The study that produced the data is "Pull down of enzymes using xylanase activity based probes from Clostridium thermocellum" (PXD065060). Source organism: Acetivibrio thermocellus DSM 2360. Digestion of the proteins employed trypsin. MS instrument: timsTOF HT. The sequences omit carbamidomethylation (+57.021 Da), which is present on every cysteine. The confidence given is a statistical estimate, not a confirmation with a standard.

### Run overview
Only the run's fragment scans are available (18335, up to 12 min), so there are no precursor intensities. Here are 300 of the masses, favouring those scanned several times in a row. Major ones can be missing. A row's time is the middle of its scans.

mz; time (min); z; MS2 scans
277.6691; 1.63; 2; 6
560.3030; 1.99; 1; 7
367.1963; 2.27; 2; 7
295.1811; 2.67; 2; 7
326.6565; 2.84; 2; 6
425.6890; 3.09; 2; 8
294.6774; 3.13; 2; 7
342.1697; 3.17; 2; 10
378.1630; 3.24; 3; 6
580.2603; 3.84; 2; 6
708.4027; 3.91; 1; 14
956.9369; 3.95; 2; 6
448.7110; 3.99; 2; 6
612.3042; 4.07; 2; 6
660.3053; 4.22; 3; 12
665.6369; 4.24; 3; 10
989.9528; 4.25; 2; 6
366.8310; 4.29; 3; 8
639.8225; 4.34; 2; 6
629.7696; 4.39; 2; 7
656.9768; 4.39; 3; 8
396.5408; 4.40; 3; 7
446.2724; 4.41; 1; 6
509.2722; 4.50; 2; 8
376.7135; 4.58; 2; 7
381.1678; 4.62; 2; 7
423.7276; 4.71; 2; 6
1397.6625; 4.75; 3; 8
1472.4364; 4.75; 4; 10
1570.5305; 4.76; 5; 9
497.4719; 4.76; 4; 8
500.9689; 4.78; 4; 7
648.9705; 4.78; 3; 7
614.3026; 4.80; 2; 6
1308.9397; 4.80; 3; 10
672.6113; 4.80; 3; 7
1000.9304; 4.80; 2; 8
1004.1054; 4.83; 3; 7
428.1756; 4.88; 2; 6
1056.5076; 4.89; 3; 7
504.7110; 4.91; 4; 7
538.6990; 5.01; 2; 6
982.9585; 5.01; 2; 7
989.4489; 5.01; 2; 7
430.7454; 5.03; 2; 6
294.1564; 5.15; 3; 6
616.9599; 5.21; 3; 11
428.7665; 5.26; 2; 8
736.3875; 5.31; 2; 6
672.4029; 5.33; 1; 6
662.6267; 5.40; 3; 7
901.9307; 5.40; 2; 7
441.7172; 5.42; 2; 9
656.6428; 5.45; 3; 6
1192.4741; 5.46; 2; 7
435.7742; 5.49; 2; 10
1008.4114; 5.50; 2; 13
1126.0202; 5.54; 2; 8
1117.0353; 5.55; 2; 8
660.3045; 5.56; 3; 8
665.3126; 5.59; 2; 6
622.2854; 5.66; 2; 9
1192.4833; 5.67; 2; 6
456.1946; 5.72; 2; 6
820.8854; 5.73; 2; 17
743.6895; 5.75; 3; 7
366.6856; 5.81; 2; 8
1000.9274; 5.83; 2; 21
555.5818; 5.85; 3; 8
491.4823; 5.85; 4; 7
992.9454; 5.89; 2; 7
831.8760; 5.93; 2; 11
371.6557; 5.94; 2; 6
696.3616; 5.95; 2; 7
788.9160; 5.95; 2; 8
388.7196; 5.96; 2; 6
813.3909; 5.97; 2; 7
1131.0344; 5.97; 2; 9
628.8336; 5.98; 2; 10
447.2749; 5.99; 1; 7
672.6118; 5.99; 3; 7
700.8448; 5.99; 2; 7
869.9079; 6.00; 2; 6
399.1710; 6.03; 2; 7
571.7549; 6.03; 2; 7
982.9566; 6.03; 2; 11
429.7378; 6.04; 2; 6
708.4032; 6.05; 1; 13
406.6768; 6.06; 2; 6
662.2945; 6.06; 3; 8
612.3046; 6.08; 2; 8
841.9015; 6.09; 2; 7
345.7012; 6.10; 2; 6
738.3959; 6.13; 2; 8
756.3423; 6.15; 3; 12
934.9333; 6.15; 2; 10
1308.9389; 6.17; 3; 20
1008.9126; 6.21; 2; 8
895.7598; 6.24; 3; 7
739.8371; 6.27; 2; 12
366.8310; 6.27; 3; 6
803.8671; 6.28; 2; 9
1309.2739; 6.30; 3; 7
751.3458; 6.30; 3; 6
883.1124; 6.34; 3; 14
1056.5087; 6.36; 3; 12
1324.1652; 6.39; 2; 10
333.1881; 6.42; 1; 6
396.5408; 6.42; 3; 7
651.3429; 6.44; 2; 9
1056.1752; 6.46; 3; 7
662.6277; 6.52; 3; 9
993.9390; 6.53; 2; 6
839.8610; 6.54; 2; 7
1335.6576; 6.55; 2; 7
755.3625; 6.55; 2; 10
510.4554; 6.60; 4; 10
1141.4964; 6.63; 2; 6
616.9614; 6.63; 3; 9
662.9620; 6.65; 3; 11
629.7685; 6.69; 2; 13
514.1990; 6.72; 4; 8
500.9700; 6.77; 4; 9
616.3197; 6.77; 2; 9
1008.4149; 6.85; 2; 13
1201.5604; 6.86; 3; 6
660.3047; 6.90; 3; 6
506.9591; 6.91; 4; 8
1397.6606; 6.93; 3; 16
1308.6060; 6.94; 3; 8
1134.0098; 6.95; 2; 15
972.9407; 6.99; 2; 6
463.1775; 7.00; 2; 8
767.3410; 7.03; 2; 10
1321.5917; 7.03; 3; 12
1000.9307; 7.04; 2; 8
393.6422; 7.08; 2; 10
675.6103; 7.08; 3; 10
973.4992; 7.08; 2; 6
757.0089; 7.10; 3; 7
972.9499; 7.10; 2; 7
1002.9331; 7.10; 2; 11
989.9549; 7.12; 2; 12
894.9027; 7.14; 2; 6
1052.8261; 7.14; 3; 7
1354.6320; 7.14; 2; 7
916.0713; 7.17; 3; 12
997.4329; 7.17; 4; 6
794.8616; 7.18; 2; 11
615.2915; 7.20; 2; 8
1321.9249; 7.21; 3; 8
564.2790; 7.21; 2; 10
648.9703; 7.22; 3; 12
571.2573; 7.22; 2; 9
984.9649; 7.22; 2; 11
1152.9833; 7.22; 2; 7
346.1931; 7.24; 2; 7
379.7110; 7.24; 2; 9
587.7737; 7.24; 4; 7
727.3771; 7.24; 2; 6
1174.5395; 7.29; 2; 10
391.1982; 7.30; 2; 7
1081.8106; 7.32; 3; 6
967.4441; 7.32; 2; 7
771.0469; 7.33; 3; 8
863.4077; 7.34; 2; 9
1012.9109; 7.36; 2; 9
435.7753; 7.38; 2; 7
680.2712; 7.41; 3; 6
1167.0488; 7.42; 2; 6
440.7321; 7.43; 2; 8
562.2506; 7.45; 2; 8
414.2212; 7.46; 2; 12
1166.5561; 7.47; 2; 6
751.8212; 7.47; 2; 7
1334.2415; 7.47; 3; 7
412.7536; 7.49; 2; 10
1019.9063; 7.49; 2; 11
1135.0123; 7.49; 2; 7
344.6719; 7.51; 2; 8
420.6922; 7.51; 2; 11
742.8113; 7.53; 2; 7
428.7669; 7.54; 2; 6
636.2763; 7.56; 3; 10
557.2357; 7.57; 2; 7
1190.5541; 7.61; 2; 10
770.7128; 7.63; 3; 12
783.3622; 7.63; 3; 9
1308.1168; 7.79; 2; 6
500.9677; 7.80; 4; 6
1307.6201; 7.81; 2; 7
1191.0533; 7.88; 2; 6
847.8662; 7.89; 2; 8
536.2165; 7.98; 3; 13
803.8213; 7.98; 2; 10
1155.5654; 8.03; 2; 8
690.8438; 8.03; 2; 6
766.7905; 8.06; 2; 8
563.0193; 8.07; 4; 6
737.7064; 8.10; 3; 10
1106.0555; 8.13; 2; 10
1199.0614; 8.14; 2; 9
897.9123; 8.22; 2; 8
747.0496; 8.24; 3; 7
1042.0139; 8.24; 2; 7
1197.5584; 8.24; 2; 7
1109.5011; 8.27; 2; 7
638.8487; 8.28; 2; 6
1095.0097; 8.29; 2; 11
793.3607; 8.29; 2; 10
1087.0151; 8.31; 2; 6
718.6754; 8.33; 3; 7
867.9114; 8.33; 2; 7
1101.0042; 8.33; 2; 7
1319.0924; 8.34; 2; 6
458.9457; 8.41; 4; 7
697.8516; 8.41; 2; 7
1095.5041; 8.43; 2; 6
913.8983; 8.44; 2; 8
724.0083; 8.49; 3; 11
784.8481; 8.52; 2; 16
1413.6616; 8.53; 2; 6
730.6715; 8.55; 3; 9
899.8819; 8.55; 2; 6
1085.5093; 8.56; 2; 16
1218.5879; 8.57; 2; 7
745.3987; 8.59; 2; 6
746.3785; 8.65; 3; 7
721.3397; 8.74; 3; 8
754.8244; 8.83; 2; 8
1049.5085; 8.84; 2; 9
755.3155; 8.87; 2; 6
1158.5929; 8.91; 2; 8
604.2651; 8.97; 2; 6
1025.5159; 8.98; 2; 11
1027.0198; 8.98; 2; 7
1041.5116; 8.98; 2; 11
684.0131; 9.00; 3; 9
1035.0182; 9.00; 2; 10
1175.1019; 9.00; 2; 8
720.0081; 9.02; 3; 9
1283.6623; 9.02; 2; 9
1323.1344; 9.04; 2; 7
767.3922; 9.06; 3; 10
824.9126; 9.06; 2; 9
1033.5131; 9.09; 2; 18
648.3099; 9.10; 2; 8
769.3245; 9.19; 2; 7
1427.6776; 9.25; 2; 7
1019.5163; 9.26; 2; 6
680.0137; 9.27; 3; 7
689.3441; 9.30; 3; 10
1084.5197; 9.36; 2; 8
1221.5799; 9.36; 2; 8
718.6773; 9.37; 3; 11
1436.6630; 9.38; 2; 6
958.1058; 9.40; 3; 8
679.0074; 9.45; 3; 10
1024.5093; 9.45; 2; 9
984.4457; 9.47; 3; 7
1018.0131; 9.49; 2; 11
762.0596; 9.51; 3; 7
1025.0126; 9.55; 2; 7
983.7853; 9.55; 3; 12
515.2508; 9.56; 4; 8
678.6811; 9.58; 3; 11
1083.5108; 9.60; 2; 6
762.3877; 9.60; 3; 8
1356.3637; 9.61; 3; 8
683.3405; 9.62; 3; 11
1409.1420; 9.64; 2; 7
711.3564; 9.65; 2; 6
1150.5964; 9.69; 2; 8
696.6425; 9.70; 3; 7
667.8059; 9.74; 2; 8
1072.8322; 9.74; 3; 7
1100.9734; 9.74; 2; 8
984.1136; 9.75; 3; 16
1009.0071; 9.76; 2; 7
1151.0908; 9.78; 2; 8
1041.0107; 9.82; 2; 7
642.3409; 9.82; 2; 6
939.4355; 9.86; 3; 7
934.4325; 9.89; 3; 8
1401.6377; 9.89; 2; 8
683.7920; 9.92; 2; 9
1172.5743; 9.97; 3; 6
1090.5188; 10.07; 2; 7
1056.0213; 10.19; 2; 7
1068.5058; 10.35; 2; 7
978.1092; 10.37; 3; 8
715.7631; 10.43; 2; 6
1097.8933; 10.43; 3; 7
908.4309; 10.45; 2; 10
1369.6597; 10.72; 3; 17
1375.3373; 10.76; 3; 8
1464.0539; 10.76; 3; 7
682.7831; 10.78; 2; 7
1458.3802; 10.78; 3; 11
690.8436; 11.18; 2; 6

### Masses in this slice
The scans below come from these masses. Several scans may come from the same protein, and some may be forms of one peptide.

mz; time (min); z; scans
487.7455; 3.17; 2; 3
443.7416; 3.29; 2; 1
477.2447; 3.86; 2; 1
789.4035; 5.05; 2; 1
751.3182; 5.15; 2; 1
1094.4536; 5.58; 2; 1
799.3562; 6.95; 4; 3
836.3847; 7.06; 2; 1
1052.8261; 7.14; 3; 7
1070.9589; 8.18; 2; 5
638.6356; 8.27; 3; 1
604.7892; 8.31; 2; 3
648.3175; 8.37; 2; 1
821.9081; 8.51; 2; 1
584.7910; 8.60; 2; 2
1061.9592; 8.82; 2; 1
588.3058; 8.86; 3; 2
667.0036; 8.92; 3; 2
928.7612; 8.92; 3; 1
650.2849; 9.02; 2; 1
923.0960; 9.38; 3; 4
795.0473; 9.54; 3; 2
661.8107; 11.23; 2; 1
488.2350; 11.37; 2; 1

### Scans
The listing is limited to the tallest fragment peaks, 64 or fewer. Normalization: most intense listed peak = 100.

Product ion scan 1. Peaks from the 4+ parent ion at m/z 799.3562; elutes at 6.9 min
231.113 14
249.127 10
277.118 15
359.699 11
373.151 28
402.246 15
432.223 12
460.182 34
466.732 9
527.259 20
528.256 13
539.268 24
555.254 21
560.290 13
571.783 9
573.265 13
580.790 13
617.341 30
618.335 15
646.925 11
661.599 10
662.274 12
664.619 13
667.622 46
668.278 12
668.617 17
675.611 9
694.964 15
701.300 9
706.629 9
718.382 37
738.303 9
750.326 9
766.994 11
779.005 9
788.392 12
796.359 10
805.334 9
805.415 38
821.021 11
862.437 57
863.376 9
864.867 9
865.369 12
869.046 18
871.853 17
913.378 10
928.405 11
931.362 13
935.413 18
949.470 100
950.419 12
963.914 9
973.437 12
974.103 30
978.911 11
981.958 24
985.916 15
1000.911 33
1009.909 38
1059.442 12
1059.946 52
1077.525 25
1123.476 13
Proposed peptide: EFNSITCENEMKPDATLVQSGSTNTNIR + a calcium ion in place of two protons (+37.947 Da) (site open)
Est. probability: 0.40
Protein: Beta-xylanase (Cthe_0912, A3DDW7), if the peptide is right
Explained peaks:
m/z 402.246: y3
m/z 617.341: y5
m/z 718.382: y6
m/z 359.699: y6++
m/z 805.415: y7
m/z 862.437: y8
m/z 949.470: y9
m/z 1077.525: y10
m/z 539.268: y10++
m/z 935.413: y25+++
m/z 973.437: y26+++
m/z 277.118: b2
m/z 1009.909: b17++
m/z 1059.442: b18++
m/z 1123.476: b19++
m/z 788.392: y7-NH3
m/z 466.732: y9-NH3++
m/z 373.151: b3-H2O
m/z 460.182: b4-H2O
m/z 573.265: b5-H2O
m/z 1000.911: b17-H2O++
m/z 249.127: a2

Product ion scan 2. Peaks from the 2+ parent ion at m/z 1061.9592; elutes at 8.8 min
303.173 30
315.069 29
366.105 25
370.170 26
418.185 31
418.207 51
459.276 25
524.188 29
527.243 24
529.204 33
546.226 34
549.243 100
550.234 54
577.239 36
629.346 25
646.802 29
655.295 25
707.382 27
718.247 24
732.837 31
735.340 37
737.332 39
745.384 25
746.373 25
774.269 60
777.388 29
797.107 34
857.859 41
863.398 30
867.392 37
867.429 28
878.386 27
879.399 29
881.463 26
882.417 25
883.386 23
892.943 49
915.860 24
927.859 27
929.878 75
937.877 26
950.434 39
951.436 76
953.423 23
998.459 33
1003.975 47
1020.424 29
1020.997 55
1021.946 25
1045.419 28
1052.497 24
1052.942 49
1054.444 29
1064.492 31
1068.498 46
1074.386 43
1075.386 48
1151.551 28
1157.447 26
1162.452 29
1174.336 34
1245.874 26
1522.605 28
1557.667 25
Proposed peptide: DN[Ammonia-loss]FQDNGNWVSQSVMDQR
Est. probability: 0.15
Close rivals: DNFQDN[Ammonia-loss]GNWVSQSVMDQR [0.10]; DNFQ[Ammonia-loss]DNGNWVSQSVMDQR [0.05]; DNFQDNGN[Ammonia-loss]WVSQSVMDQR [0.05]
Protein: Beta-xylanase (Cthe_0912, A3DDW7), if the peptide is right
Explained peaks (best match):
m/z 303.173: y2
m/z 418.207: y3
m/z 549.243: y4
m/z 735.340: y6
m/z 863.398: y7
m/z 950.434: y8
m/z 774.269: b7
m/z 1074.386: b9
m/z 1052.942: precursor-H2O++
m/z 1075.386: b9 iso1

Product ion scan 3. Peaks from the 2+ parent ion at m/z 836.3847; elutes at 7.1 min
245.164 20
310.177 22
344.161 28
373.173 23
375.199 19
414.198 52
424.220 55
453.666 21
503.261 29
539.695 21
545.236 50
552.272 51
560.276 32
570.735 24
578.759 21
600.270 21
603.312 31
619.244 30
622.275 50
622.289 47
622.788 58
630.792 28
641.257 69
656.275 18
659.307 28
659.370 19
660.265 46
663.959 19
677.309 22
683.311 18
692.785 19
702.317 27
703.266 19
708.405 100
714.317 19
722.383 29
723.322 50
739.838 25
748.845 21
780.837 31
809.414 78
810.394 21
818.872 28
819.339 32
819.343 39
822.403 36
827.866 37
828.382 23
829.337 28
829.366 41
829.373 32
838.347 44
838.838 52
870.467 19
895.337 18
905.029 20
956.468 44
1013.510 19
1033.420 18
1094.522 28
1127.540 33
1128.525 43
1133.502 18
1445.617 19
Proposed peptide: INADMNGFSGIQNYK
Est. probability: 0.90
Protein: Beta-xylanase (Cthe_0912, A3DDW7)
Explained peaks:
m/z 310.177: y2
m/z 424.220: y3
m/z 552.272: y4
m/z 722.383: y6
m/z 809.414: y7
m/z 956.468: y8
m/z 1013.510: y9
m/z 1127.540: y10
m/z 414.198: b4
m/z 545.236: b5
m/z 714.317: y13-NH3++
m/z 827.866: precursor-NH3++

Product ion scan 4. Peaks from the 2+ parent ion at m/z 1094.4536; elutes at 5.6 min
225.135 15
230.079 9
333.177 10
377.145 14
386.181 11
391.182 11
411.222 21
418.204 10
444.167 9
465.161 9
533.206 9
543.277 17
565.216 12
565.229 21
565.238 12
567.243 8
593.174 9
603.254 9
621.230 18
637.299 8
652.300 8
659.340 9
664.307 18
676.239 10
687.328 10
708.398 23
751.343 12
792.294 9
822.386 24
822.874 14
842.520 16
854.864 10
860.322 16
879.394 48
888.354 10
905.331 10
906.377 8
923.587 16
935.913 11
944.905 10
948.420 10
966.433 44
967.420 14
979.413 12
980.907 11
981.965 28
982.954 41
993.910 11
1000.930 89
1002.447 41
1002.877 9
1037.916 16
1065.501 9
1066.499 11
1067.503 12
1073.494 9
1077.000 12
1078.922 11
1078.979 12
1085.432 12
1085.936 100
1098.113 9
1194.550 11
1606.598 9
Proposed peptide: DNFQDNGNW[Dioxidation]VSQSVM[Oxidation]DQR
Est. probability: 0.90
Protein: Beta-xylanase (Cthe_0912, A3DDW7)
Explained peaks:
m/z 418.204: y3
m/z 565.238: y4
m/z 664.307: y5
m/z 751.343: y6
m/z 879.394: y7
m/z 966.433: y8
m/z 1065.501: y9
m/z 906.377: y15++
m/z 230.079: b2
m/z 377.145: b3
m/z 905.331: b8
m/z 948.420: y8-H2O
m/z 1085.432: precursor-H2O++
m/z 1085.936: precursor-NH3++
m/z 1066.499: y9 iso1
m/z 1067.503: y9 iso2

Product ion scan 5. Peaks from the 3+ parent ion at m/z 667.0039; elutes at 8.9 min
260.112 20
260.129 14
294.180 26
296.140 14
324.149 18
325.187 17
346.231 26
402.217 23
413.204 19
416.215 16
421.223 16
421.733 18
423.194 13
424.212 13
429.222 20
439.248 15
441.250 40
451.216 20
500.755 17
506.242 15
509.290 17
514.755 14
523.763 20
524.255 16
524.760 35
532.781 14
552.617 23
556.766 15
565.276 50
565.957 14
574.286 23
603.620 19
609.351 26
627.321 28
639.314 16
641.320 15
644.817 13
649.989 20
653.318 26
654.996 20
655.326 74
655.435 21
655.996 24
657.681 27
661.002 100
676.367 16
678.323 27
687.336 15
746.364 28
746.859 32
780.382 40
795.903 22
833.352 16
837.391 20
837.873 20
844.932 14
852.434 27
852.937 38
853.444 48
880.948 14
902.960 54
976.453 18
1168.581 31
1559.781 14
Proposed peptide: GHTLVWHSQTPQWFFK
Est. probability: 0.99
Protein: Beta-xylanase (Cthe_0912, A3DDW7)
Explained peaks:
m/z 294.180: y2
m/z 441.250: y3
m/z 627.321: y4
m/z 852.434: y6
m/z 1168.581: y9
m/z 653.318: y10++
m/z 746.364: y11++
m/z 795.903: y12++
m/z 902.960: y14++
m/z 296.140: b3
m/z 416.215: b7++
m/z 523.763: b9++
m/z 574.286: b10++
m/z 644.817: y10-NH3++
m/z 676.367: b6-H2O
m/z 514.755: b9-H2O++
m/z 565.276: b10-H2O++
m/z 678.323: b12-NH3++
m/z 661.002: precursor-H2O+++

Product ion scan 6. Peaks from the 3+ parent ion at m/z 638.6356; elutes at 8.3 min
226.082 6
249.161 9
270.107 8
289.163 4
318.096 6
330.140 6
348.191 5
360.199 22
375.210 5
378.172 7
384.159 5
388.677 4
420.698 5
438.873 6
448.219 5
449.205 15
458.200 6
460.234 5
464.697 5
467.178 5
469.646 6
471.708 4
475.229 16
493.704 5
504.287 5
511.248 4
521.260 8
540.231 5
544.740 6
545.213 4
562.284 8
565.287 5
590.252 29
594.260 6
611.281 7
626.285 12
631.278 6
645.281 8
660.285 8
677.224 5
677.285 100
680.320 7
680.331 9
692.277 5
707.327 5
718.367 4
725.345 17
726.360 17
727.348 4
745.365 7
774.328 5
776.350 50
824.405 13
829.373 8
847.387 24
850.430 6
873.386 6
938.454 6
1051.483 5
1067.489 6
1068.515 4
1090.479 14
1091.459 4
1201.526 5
Proposed peptide: LYAYDVVNEAVSDDANR
Est. probability: 0.99
Protein: Beta-xylanase (Cthe_0912, A3DDW7)
Explained peaks:
m/z 289.163: y2
m/z 360.199: y3
m/z 475.229: y4
m/z 590.252: y5
m/z 677.285: y6
m/z 776.350: y7
m/z 388.677: y7++
m/z 847.387: y8
m/z 1090.479: y10
m/z 348.191: b3
m/z 511.248: b4
m/z 626.285: b5
m/z 725.345: b6
m/z 824.405: b7
m/z 938.454: b8
m/z 1067.489: b9
m/z 458.200: y4-NH3
m/z 330.140: y6-H2O++
m/z 829.373: y8-H2O
m/z 707.327: b6-H2O
m/z 249.161: a2
m/z 449.205: int(AYDV)

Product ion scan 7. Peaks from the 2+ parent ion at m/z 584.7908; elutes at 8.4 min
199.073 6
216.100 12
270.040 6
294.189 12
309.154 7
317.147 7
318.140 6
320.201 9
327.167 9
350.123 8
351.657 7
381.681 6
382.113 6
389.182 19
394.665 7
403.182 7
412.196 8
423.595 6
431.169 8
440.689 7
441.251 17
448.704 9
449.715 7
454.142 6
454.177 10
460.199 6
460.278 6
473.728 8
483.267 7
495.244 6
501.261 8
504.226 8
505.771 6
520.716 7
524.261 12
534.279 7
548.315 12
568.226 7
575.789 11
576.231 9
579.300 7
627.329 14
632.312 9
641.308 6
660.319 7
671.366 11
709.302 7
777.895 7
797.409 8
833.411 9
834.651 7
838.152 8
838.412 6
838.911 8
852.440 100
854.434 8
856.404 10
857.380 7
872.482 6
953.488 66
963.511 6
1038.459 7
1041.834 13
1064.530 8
Against scan 5, the neutral mass is about 830.42 Da lighter. The peaks in common include that scan's y3, y4 and y6.
Proposed peptide: SQTPQWFFK
Est. probability: 0.95
Protein: Beta-xylanase (Cthe_0912, A3DDW7)
Explained peaks:
m/z 441.251: y3
m/z 627.329: y4
m/z 852.440: y6
m/z 953.488: y7
m/z 216.100: b2
m/z 317.147: b3
m/z 1064.530: y8-NH3
m/z 199.073: b2-NH3
m/z 575.789: precursor-H2O++
m/z 309.154: int(QTP-H2O)
m/z 327.167: int(QTP)
m/z 412.196: int(PQW)

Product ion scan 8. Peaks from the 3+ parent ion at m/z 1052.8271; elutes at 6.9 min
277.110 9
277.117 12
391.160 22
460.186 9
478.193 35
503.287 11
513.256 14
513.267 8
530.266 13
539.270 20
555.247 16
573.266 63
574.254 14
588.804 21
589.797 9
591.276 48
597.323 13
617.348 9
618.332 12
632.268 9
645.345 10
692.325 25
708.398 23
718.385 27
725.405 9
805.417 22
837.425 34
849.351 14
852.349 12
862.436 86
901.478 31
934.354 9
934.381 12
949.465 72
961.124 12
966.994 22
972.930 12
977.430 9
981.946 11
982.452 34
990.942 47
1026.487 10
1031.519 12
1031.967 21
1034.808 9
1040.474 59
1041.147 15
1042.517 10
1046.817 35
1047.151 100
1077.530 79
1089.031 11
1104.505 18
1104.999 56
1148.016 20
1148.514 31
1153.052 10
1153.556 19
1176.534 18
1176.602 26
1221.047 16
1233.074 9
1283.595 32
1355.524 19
Proposed peptide: EFNSITCENEMKPDATLVQSGSTNTNIR
Est. probability: 0.99
Protein: Beta-xylanase (Cthe_0912, A3DDW7)
Explained peaks:
m/z 503.287: y4
m/z 617.348: y5
m/z 718.385: y6
m/z 805.417: y7
m/z 862.436: y8
m/z 949.465: y9
m/z 1077.530: y10
m/z 539.270: y10++
m/z 1176.602: y11
m/z 588.804: y11++
m/z 645.345: y12++
m/z 837.425: y16++
m/z 901.478: y17++
m/z 966.994: y18++
m/z 1031.519: y19++
m/z 1153.052: y21++
m/z 1233.074: y22++
m/z 1283.595: y23++
m/z 277.117: b2
m/z 391.160: b3
m/z 478.193: b4
m/z 591.276: b5
m/z 692.325: b6
m/z 852.349: b7
m/z 1355.524: b11
m/z 934.381: b16++
m/z 990.942: b17++
m/z 1040.474: b18++
m/z 1104.505: b19++
m/z 1148.016: b20++
m/z 1176.534: b21++
m/z 530.266: y10-H2O++
m/z 460.186: b4-H2O
m/z 573.266: b5-H2O
m/z 574.254: b5-NH3
m/z 981.946: b17-H2O++
m/z 1031.967: b18-NH3++
m/z 1046.817: precursor-H2O+++
m/z 1047.151: precursor-NH3+++
m/z 597.323: int(PDATLV)
m/z 1148.514: b20++ iso1
m/z 1153.556: y21++ iso1

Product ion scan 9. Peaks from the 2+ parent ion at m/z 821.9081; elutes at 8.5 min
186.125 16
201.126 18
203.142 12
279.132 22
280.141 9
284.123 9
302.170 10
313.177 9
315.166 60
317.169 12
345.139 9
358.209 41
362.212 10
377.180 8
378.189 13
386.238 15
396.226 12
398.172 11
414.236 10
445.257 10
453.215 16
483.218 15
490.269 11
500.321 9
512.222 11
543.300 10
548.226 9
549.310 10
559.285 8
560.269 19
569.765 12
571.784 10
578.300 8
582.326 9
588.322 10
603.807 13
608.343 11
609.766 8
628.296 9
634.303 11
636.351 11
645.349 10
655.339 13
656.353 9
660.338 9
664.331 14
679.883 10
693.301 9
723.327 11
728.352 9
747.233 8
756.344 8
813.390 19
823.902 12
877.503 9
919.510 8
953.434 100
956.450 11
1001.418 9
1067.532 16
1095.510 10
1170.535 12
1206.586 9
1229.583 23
Proposed peptide: SLNVYLPYGYDPNK
Est. probability: 0.90
Protein: Beta-xylanase (Cthe_0912, A3DDW7)
Explained peaks:
m/z 358.209: y3
m/z 953.434: y8
m/z 1229.583: y10
m/z 201.126: b2
m/z 315.166: b3
m/z 414.236: b4
m/z 396.226: b4-H2O
m/z 559.285: b5-H2O
m/z 560.269: b5-NH3
m/z 386.238: a4
m/z 813.390: precursor-NH3++
m/z 377.180: int(NVY)
m/z 490.269: int(LNVY)

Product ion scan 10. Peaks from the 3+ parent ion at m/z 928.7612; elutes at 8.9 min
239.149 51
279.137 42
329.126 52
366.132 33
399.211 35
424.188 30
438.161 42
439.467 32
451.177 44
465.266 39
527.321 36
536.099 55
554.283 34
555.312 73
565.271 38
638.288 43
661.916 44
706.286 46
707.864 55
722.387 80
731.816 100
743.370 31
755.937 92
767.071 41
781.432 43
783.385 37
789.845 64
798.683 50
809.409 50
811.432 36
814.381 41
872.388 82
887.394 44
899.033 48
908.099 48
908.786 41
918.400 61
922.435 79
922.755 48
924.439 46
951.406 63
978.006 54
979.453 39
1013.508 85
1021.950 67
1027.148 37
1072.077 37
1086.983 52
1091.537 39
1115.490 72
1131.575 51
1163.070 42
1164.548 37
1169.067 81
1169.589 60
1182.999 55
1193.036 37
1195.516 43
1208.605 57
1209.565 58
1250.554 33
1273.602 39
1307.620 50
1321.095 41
Proposed peptide: GLLDGVGMQSHINADM[Oxidation]N[Deamidated]GFSGIQNYK isolated at M+1
Est. probability: 0.45
Close rivals: GLLDGVGMQSHIN[Deamidated]ADM[Oxidation]N[Deamidated]GFSGIQNYK [0.15]
Protein: Beta-xylanase (Cthe_0912, A3DDW7), if the peptide is right
Explained peaks (best match):
m/z 722.387: y6
m/z 809.409: y7
m/z 1013.508: y9
m/z 638.288: y11++
m/z 1193.036: y22++
m/z 1250.554: y23++
m/z 555.312: b6
m/z 743.370: b8
m/z 1208.605: b12
m/z 527.321: a6
m/z 922.435: precursor-H2O+++
m/z 922.755: precursor-NH3+++

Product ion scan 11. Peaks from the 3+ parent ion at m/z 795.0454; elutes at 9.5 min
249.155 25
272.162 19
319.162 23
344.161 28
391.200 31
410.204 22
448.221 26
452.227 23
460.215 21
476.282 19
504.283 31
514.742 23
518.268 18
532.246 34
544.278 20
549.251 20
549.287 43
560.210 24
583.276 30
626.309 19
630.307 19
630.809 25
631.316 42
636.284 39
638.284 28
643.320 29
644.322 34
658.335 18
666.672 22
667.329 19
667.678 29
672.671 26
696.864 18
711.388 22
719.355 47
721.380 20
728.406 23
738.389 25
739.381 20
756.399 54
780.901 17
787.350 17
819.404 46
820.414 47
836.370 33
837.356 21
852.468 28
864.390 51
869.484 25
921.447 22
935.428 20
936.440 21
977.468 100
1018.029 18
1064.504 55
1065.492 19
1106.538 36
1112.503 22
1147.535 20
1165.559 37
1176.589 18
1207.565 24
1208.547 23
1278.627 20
Proposed peptide: YINIGCDVQITELDISTEN[Deamidated]GK
Est. probability: 0.95
Protein: Beta-xylanase (Cthe_0912, A3DDW7)
Explained peaks:
m/z 319.162: y3
m/z 549.251: y5
m/z 636.284: y6
m/z 864.390: y8
m/z 977.468: y9
m/z 1106.538: y10
m/z 1207.565: y11
m/z 391.200: b3
m/z 504.283: b4
m/z 836.370: b7
m/z 935.428: b8
m/z 1176.589: b10
m/z 544.278: b5-NH3
m/z 249.155: a2
m/z 936.440: b8 iso1

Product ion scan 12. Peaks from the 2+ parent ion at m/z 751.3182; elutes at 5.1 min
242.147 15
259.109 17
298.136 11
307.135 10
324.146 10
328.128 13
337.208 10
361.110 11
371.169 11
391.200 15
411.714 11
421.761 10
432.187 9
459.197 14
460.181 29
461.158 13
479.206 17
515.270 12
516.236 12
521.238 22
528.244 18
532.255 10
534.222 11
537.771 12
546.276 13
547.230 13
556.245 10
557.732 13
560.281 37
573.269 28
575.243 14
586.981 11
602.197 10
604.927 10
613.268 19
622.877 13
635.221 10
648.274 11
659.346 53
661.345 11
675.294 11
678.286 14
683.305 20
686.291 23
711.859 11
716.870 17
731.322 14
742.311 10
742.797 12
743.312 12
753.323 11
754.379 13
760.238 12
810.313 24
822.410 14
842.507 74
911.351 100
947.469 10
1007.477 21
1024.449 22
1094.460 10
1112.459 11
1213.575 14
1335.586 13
Proposed peptide: EFNSITCENEMK
Est. probability: 0.99
Protein: Beta-xylanase (Cthe_0912, A3DDW7)
Explained peaks:
m/z 521.238: y4
m/z 810.313: y6
m/z 911.351: y7
m/z 1024.449: y8
m/z 556.245: y9++
m/z 613.268: y10++
m/z 1094.460: y9-NH3
m/z 547.230: y9-H2O++
m/z 678.286: y11-NH3++
m/z 259.109: b2-H2O
m/z 460.181: b4-H2O
m/z 461.158: b4-NH3
m/z 573.269: b5-H2O
m/z 675.294: b6-NH3
m/z 742.311: precursor-H2O++
m/z 742.797: precursor-NH3++

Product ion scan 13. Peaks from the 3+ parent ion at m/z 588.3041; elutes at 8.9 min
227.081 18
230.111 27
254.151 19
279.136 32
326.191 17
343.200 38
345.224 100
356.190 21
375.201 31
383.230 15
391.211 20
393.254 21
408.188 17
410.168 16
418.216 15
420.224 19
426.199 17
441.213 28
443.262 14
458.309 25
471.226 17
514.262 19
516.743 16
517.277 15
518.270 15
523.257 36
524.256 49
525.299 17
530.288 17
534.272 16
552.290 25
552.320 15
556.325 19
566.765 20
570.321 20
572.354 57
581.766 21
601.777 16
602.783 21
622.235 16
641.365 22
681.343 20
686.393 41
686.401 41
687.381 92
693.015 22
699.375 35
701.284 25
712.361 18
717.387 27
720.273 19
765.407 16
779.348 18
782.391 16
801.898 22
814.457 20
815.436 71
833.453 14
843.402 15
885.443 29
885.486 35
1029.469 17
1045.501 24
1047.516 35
Proposed peptide: AASILNFCAQNNIAVR isolated at M+1
Est. probability: 0.75
Close rivals: AASILNFCAQN[Deamidated]NIAVR [0.05]; AASILNFCAQ[Deamidated]NNIAVR [0.05]
Protein: Beta-xylanase (Cthe_0912, A3DDW7)
Explained peaks (best match):
m/z 345.224: y3
m/z 458.309: y4
m/z 572.354: y5
m/z 686.393: y6
m/z 814.457: y7
m/z 885.486: y8
m/z 1045.501: y9
m/z 523.257: y9++
m/z 230.111: b3
m/z 343.200: b4
m/z 570.321: b6
m/z 717.387: b7
m/z 801.898: y14-NH3++
m/z 552.320: b6-H2O
m/z 699.375: b7-H2O
m/z 375.201: int(LNF)

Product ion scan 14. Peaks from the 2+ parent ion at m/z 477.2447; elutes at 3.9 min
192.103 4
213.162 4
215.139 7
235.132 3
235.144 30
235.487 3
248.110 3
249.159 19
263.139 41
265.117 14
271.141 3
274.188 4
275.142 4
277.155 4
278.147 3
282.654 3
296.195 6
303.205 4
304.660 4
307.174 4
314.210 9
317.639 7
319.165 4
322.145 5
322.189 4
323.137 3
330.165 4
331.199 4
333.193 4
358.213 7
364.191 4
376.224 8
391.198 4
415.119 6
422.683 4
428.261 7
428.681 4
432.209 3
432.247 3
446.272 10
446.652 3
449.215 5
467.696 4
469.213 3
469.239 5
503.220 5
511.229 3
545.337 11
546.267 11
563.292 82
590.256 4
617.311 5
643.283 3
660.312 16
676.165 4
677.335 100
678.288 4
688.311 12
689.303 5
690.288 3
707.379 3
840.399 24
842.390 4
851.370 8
Proposed peptide: LYNPQYR
Est. probability: 0.85
Protein: Beta-xylanase (Cthe_0912, A3DDW7)
Explained peaks:
m/z 563.292: y4
m/z 677.335: y5
m/z 840.399: y6
m/z 277.155: b2
m/z 391.198: b3
m/z 449.215: y3-NH3
m/z 546.267: y4-NH3
m/z 660.312: y5-NH3
m/z 249.159: a2

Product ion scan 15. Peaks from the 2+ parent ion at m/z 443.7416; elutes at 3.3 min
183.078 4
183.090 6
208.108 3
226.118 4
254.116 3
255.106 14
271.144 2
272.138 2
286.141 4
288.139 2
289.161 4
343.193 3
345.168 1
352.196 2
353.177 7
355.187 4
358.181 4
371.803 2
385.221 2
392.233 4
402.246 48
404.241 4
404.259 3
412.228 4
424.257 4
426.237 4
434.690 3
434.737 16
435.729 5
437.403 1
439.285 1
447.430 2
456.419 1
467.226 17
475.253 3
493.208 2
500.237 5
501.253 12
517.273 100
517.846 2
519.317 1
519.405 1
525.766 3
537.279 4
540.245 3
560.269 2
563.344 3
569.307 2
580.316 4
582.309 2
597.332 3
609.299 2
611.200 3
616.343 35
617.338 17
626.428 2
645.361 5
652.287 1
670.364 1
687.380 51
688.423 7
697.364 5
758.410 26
Proposed peptide: QAAVDINR
Est. probability: 0.99
Protein: Beta-xylanase (Cthe_0912, A3DDW7)
Explained peaks:
m/z 289.161: y2
m/z 402.246: y3
m/z 517.273: y4
m/z 616.343: y5
m/z 687.380: y6
m/z 758.410: y7
m/z 271.144: b3
m/z 272.138: y2-NH3
m/z 385.221: y3-NH3
m/z 183.078: b2-NH3
m/z 254.116: b3-NH3
m/z 352.196: b4-H2O
m/z 353.177: b4-NH3
m/z 467.226: b5-H2O
m/z 580.316: b6-H2O
m/z 434.737: precursor-H2O++
m/z 286.141: int(AVD)

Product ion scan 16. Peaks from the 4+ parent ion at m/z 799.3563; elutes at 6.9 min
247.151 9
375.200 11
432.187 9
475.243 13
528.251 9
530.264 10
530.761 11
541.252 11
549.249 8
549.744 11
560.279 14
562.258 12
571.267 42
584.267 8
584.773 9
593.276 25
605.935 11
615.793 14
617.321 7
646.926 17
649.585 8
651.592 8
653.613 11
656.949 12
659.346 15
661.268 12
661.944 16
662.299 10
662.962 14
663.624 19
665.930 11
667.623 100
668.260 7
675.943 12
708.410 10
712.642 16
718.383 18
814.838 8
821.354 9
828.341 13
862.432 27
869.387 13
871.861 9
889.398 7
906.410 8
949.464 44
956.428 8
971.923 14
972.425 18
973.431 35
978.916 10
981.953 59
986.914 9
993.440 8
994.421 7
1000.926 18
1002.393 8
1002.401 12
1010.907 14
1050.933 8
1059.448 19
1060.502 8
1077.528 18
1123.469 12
Proposed peptide: not identified

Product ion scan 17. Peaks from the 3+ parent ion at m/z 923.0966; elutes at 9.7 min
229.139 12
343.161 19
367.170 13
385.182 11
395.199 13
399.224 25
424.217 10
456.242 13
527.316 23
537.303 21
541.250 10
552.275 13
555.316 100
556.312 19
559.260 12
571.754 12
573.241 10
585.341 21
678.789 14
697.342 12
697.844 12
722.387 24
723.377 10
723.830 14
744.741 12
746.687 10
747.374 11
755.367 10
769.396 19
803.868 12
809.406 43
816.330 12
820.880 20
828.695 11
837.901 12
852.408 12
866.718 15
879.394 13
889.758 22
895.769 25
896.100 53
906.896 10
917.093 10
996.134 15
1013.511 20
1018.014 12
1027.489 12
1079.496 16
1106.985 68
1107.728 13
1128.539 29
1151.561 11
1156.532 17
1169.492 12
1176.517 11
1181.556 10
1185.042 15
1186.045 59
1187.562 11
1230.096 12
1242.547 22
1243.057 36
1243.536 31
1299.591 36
Against scan 3, this peptide measures about 1095.51 Da heavier. The peaks in common include scan 3's y3, y4, y6, y7 and y9.
Proposed peptide: GLLDGVGMQSHINADMN[Deamidated]GFSGIQNYK
Est. probability: 0.85
Protein: Beta-xylanase (Cthe_0912, A3DDW7)
Explained peaks:
m/z 424.217: y3
m/z 552.275: y4
m/z 722.387: y6
m/z 809.406: y7
m/z 1013.511: y9
m/z 1128.539: y10
m/z 1106.985: y20++
m/z 1156.532: y21++
m/z 1185.042: y22++
m/z 1242.547: y23++
m/z 399.224: b4
m/z 456.242: b5
m/z 555.316: b6
m/z 697.342: b14++
m/z 678.789: y12-H2O++
m/z 1176.517: y22-NH3++
m/z 537.303: b6-H2O
m/z 527.316: a6
m/z 917.093: precursor-H2O+++
m/z 697.844: b14++ iso1
m/z 1243.057: y23++ iso1

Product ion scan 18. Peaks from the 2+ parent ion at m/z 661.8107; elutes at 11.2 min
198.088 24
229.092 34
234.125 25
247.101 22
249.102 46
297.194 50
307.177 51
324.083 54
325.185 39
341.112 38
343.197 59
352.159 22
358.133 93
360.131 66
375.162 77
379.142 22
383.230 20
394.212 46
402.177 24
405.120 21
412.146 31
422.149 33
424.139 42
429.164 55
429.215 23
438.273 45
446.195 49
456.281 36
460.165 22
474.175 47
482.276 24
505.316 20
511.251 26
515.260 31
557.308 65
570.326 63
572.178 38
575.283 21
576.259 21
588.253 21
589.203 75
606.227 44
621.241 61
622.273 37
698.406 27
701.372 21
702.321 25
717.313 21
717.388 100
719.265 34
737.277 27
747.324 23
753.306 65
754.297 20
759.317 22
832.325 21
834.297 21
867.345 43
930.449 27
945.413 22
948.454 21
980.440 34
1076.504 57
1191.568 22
Proposed peptide: AASILNFCAQNN
Est. probability: 0.99
Protein: Beta-xylanase (Cthe_0912, A3DDW7)
Explained peaks:
m/z 247.101: y2
m/z 375.162: y3
m/z 446.195: y4
m/z 606.227: y5
m/z 753.306: y6
m/z 867.345: y7
m/z 980.440: y8
m/z 343.197: b4
m/z 456.281: b5
m/z 570.326: b6
m/z 717.388: b7
m/z 948.454: b9
m/z 1076.504: b10
m/z 229.092: y2-H2O
m/z 358.133: y3-NH3
m/z 429.164: y4-NH3
m/z 589.203: y5-NH3
m/z 325.185: b4-H2O
m/z 438.273: b5-H2O
m/z 930.449: b9-H2O
m/z 360.131: int(CAQ)
m/z 379.142: int(FCA)
m/z 422.149: int(NFC)
m/z 474.175: int(CAQN)

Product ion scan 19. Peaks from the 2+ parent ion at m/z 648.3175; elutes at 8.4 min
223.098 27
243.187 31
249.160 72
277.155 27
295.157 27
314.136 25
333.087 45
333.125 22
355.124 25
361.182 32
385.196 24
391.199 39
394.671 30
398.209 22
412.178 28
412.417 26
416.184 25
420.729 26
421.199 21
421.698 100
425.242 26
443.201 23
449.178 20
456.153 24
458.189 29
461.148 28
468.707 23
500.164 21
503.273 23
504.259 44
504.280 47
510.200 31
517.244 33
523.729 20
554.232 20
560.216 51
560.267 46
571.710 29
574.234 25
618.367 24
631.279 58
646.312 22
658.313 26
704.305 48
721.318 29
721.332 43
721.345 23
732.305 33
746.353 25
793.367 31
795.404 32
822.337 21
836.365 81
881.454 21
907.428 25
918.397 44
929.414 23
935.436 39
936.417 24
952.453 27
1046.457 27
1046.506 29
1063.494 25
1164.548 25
Relative to scan 11, the neutral mass is about 1087.49 Da lighter. Recurring here: that scan's b3, b4, b7 and b8.
Proposed peptide: YINIGCDVQIT
Est. probability: 0.99
Protein: Beta-xylanase (Cthe_0912, A3DDW7)
Explained peaks:
m/z 277.155: b2
m/z 391.199: b3
m/z 504.280: b4
m/z 721.332: b6
m/z 836.365: b7
m/z 935.436: b8
m/z 1063.494: b9
m/z 704.305: b6-NH3
m/z 918.397: b8-NH3
m/z 1046.457: b9-NH3
m/z 249.160: a2
m/z 333.087: int(GCD)

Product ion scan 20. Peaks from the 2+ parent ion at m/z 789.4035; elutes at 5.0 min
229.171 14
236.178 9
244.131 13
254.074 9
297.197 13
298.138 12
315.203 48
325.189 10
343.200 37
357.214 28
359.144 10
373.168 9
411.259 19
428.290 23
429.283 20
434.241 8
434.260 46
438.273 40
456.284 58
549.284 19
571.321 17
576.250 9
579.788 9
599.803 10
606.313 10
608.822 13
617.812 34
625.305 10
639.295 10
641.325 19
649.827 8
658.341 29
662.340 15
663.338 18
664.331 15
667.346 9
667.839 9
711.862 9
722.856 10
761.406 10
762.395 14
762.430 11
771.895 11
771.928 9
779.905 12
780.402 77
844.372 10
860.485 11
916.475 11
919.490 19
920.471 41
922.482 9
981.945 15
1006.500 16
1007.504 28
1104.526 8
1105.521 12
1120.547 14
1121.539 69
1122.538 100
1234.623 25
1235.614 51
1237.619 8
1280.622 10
Proposed peptide: VGSVLN[Deamidated]SGTVNN[Deamidated]SSIK
Est. probability: 0.95
Protein: Beta-xylanase (Cthe_0912, A3DDW7)
Explained peaks:
m/z 434.260: y4
m/z 549.284: y5
m/z 663.338: y6
m/z 762.395: y7
m/z 920.471: y9
m/z 1007.504: y10
m/z 1122.538: y11
m/z 1235.614: y12
m/z 667.839: y13++
m/z 244.131: b3
m/z 343.200: b4
m/z 456.284: b5
m/z 658.341: b7
m/z 1104.526: y11-H2O
m/z 1105.521: y11-NH3
m/z 325.189: b4-H2O
m/z 438.273: b5-H2O
m/z 641.325: b7-NH3
m/z 315.203: a4
m/z 428.290: a5
m/z 780.402: precursor-H2O++
m/z 357.214: int(GSVL)

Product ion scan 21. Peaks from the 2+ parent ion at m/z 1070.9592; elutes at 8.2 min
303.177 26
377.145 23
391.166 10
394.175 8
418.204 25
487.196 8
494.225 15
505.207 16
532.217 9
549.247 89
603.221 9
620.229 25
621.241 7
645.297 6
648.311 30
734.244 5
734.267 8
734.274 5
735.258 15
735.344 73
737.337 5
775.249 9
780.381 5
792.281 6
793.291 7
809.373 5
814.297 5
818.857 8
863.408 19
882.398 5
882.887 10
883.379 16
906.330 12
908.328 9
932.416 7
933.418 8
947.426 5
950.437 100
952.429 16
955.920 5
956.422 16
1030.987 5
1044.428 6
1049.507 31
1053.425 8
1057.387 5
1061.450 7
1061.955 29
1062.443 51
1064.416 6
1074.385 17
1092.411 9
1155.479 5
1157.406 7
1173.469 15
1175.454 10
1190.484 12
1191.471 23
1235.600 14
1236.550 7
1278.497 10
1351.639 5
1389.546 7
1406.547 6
Compared with scan 4, the neutral mass is about 46.99 Da lighter. Shared peaks include that scan's b3 and y3. Moved by the same mass, divided by the ion's charge: scan 4's y15++ to 882.887.
Proposed peptide: DNFQDN[Deamidated]GNWVSQSVMDQR
Est. probability: 0.90
Protein: Beta-xylanase (Cthe_0912, A3DDW7)
Explained peaks:
m/z 303.177: y2
m/z 418.204: y3
m/z 549.247: y4
m/z 648.311: y5
m/z 735.344: y6
m/z 863.408: y7
m/z 950.437: y8
m/z 1049.507: y9
m/z 1235.600: y10
m/z 818.857: y14++
m/z 882.887: y15++
m/z 956.422: y16++
m/z 377.145: b3
m/z 505.207: b4
m/z 620.229: b5
m/z 735.258: b6
m/z 792.281: b7
m/z 906.330: b8
m/z 1092.411: b9
m/z 1191.471: b10
m/z 1278.497: b11
m/z 1406.547: b12
m/z 532.217: y4-NH3
m/z 932.416: y8-H2O
m/z 933.418: y8-NH3
m/z 947.426: y16-H2O++
m/z 487.196: b4-H2O
m/z 775.249: b7-NH3
m/z 1074.385: b9-H2O
m/z 1173.469: b10-H2O
m/z 1389.546: b12-NH3
m/z 1061.955: precursor-H2O++
m/z 1062.443: precursor-NH3++

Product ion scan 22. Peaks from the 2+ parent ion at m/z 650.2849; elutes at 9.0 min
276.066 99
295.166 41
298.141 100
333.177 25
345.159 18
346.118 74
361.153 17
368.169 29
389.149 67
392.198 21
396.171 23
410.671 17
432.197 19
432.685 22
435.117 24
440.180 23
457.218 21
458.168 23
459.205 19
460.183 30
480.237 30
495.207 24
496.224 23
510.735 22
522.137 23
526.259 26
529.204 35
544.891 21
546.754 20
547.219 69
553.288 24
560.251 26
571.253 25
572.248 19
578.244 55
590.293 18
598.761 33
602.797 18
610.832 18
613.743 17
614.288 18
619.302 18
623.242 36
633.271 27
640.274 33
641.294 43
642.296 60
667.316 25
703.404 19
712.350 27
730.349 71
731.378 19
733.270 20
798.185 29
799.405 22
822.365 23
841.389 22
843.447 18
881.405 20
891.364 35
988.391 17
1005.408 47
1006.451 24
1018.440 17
Proposed peptide: DCIASICANLY
Est. probability: 0.99
Protein: Beta-xylanase (Cthe_0912, A3DDW7)
Explained peaks:
m/z 295.166: y2
m/z 480.237: y4
m/z 640.274: y5
m/z 276.066: b2
m/z 389.149: b3
m/z 460.183: b4
m/z 547.219: b5
m/z 891.364: b8
m/z 1005.408: b9
m/z 623.242: y5-NH3
m/z 822.365: y7-H2O
m/z 529.204: b5-H2O
m/z 642.296: b6-H2O
m/z 988.391: b9-NH3
m/z 361.153: a3
m/z 641.294: precursor-H2O++
m/z 345.159: int(CIA)
m/z 346.118: int(CAN)

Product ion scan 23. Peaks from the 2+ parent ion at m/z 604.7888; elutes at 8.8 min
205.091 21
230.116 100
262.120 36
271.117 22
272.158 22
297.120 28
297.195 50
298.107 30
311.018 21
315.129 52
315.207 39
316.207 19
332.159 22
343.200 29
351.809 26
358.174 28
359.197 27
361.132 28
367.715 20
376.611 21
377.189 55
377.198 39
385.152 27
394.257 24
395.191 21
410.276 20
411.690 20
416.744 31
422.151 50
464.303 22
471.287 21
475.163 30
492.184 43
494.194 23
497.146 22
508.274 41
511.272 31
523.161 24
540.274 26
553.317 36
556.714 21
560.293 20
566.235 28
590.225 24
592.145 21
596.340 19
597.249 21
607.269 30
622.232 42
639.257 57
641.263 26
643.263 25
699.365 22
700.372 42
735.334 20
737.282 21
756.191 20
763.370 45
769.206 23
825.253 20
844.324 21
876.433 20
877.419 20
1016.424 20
Relative to scan 18, this peptide measures about 114.04 Da lighter. The peaks in common include scan 18's b4. Moved by the same mass: scan 18's y4 to 332.159 (y3 here), y5 to 492.184 (y4 here), y6 to 639.257 (y5 here).
Proposed peptide: AASILNFCAQN
Est. probability: 0.98
Protein: Beta-xylanase (Cthe_0912, A3DDW7)
Explained peaks:
m/z 332.159: y3
m/z 492.184: y4
m/z 639.257: y5
m/z 230.116: b3
m/z 343.200: b4
m/z 877.419: b8
m/z 315.129: y3-NH3
m/z 475.163: y4-NH3
m/z 622.232: y5-NH3
m/z 700.372: b7-NH3
m/z 422.151: int(NFC)

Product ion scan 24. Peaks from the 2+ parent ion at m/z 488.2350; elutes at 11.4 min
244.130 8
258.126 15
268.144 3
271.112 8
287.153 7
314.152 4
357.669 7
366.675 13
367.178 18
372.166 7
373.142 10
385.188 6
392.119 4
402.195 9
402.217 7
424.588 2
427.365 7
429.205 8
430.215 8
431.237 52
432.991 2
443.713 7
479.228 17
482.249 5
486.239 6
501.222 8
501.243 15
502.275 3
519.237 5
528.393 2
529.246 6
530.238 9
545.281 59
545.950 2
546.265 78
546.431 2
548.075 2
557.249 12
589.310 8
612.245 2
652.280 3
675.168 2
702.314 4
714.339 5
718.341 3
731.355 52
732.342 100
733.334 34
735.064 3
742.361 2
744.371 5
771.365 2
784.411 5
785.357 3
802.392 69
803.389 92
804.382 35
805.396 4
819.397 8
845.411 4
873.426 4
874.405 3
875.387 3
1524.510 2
Proposed peptide: TAAWN[Deamidated]GAQR
Est. probability: 0.99
Protein: Beta-xylanase (Cthe_0912, A3DDW7)
Explained peaks:
m/z 431.237: y4
m/z 546.265: y5
m/z 732.342: y6
m/z 366.675: y6++
m/z 803.389: y7
m/z 402.195: y7++
m/z 874.405: y8
m/z 244.130: b3
m/z 430.215: b4
m/z 529.246: y5-NH3
m/z 429.205: y8-NH3++
m/z 402.217: a4
m/z 479.228: precursor-H2O++
m/z 258.126: int(AW)

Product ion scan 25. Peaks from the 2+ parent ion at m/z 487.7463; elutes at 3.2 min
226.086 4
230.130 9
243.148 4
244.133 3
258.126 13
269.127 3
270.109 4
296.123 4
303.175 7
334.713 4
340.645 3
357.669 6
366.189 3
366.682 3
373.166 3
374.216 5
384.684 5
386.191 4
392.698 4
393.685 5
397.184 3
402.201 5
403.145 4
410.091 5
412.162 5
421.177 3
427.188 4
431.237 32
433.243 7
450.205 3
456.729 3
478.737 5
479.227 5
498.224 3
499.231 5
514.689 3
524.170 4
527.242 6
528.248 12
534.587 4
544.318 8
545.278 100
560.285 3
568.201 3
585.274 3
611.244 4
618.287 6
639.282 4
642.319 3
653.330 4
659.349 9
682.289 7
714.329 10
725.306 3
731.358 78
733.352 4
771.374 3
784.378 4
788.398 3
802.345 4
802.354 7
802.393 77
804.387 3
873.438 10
Compared with scan 24, the neutral mass is about 0.98 Da lighter. The peaks in common include that scan's b3 and y4. Moved by the same mass, divided by the ion's charge: scan 24's y5 to 545.278, y6 to 731.358, y6++ to 366.189, y7 to 802.393, y8 to 873.438.
Proposed peptide: TAAWNGAQR
Est. probability: 0.99
Protein: Beta-xylanase (Cthe_0912, A3DDW7)
Explained peaks:
m/z 303.175: y2
m/z 374.216: y3
m/z 431.237: y4
m/z 545.278: y5
m/z 731.358: y6
m/z 366.189: y6++
m/z 802.393: y7
m/z 873.438: y8
m/z 244.133: b3
m/z 528.248: y5-NH3
m/z 714.329: y6-NH3
m/z 357.669: y6-NH3++
m/z 478.737: precursor-H2O++
m/z 479.227: precursor-NH3++
m/z 230.130: int(AW-CO)
m/z 258.126: int(AW)

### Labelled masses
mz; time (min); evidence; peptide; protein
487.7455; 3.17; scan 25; TAAWNGAQR; Beta-xylanase (A3DDW7)
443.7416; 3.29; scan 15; QAAVDINR; Beta-xylanase (A3DDW7)
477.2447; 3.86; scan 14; LYNPQYR; Beta-xylanase (A3DDW7)
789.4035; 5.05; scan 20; VGSVLN[Deamidated]SGTVNN[Deamidated]SSIK; Beta-xylanase (A3DDW7)
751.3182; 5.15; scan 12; EFNSITCENEMK; Beta-xylanase (A3DDW7)
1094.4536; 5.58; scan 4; DNFQDNGNW[Dioxidation]VSQSVM[Oxidation]DQR; Beta-xylanase (A3DDW7)
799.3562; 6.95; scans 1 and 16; EFNSITCENEMKPDATLVQSGSTNTNIR + a calcium ion in place of two protons (+37.947 Da) (site open) (only a guess); Beta-xylanase (A3DDW7), if the peptide is right
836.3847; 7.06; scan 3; INADMNGFSGIQNYK; Beta-xylanase (A3DDW7)
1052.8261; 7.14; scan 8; EFNSITCENEMKPDATLVQSGSTNTNIR; Beta-xylanase (A3DDW7)
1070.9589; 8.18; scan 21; DNFQDN[Deamidated]GNWVSQSVMDQR; Beta-xylanase (A3DDW7)
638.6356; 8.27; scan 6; LYAYDVVNEAVSDDANR; Beta-xylanase (A3DDW7)
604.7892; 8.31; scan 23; AASILNFCAQN; Beta-xylanase (A3DDW7)
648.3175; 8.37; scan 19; YINIGCDVQIT; Beta-xylanase (A3DDW7)
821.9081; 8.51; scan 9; SLNVYLPYGYDPNK; Beta-xylanase (A3DDW7)
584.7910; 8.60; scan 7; SQTPQWFFK; Beta-xylanase (A3DDW7)
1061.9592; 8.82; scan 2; DN[Ammonia-loss]FQDNGNWVSQSVMDQR (only a guess); Beta-xylanase (A3DDW7), if the peptide is right
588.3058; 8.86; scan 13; AASILNFCAQNNIAVR isolated at M+1 (modification uncertain); Beta-xylanase (A3DDW7)
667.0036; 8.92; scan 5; GHTLVWHSQTPQWFFK; Beta-xylanase (A3DDW7)
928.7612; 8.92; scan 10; GLLDGVGMQSHINADM[Oxidation]N[Deamidated]GFSGIQNYK isolated at M+1 (only a guess); Beta-xylanase (A3DDW7), if the peptide is right
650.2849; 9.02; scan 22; DCIASICANLY; Beta-xylanase (A3DDW7)
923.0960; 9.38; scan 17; GLLDGVGMQSHINADMN[Deamidated]GFSGIQNYK; Beta-xylanase (A3DDW7)
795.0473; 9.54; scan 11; YINIGCDVQITELDISTEN[Deamidated]GK; Beta-xylanase (A3DDW7)
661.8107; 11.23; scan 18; AASILNFCAQNN; Beta-xylanase (A3DDW7)
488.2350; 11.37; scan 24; TAAWN[Deamidated]GAQR; Beta-xylanase (A3DDW7)

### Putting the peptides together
- Scans 3, 4, 5, 6, 7, 8, 9, 11, 12, 13, 14, 15, 17, 18, 19, 20, 21, 22, 23, 24 and 25: 19 peptides of Beta-xylanase (Cthe_0912, A3DDW7). These scans cover residues 205-220, 226-253, 259-308, 329-345, 405-415, 418-443, 449-469, 484-491, 608-616, 677-683 and 842-855 of its 1077 residues. Scans 1, 2 and 10 may belong here too.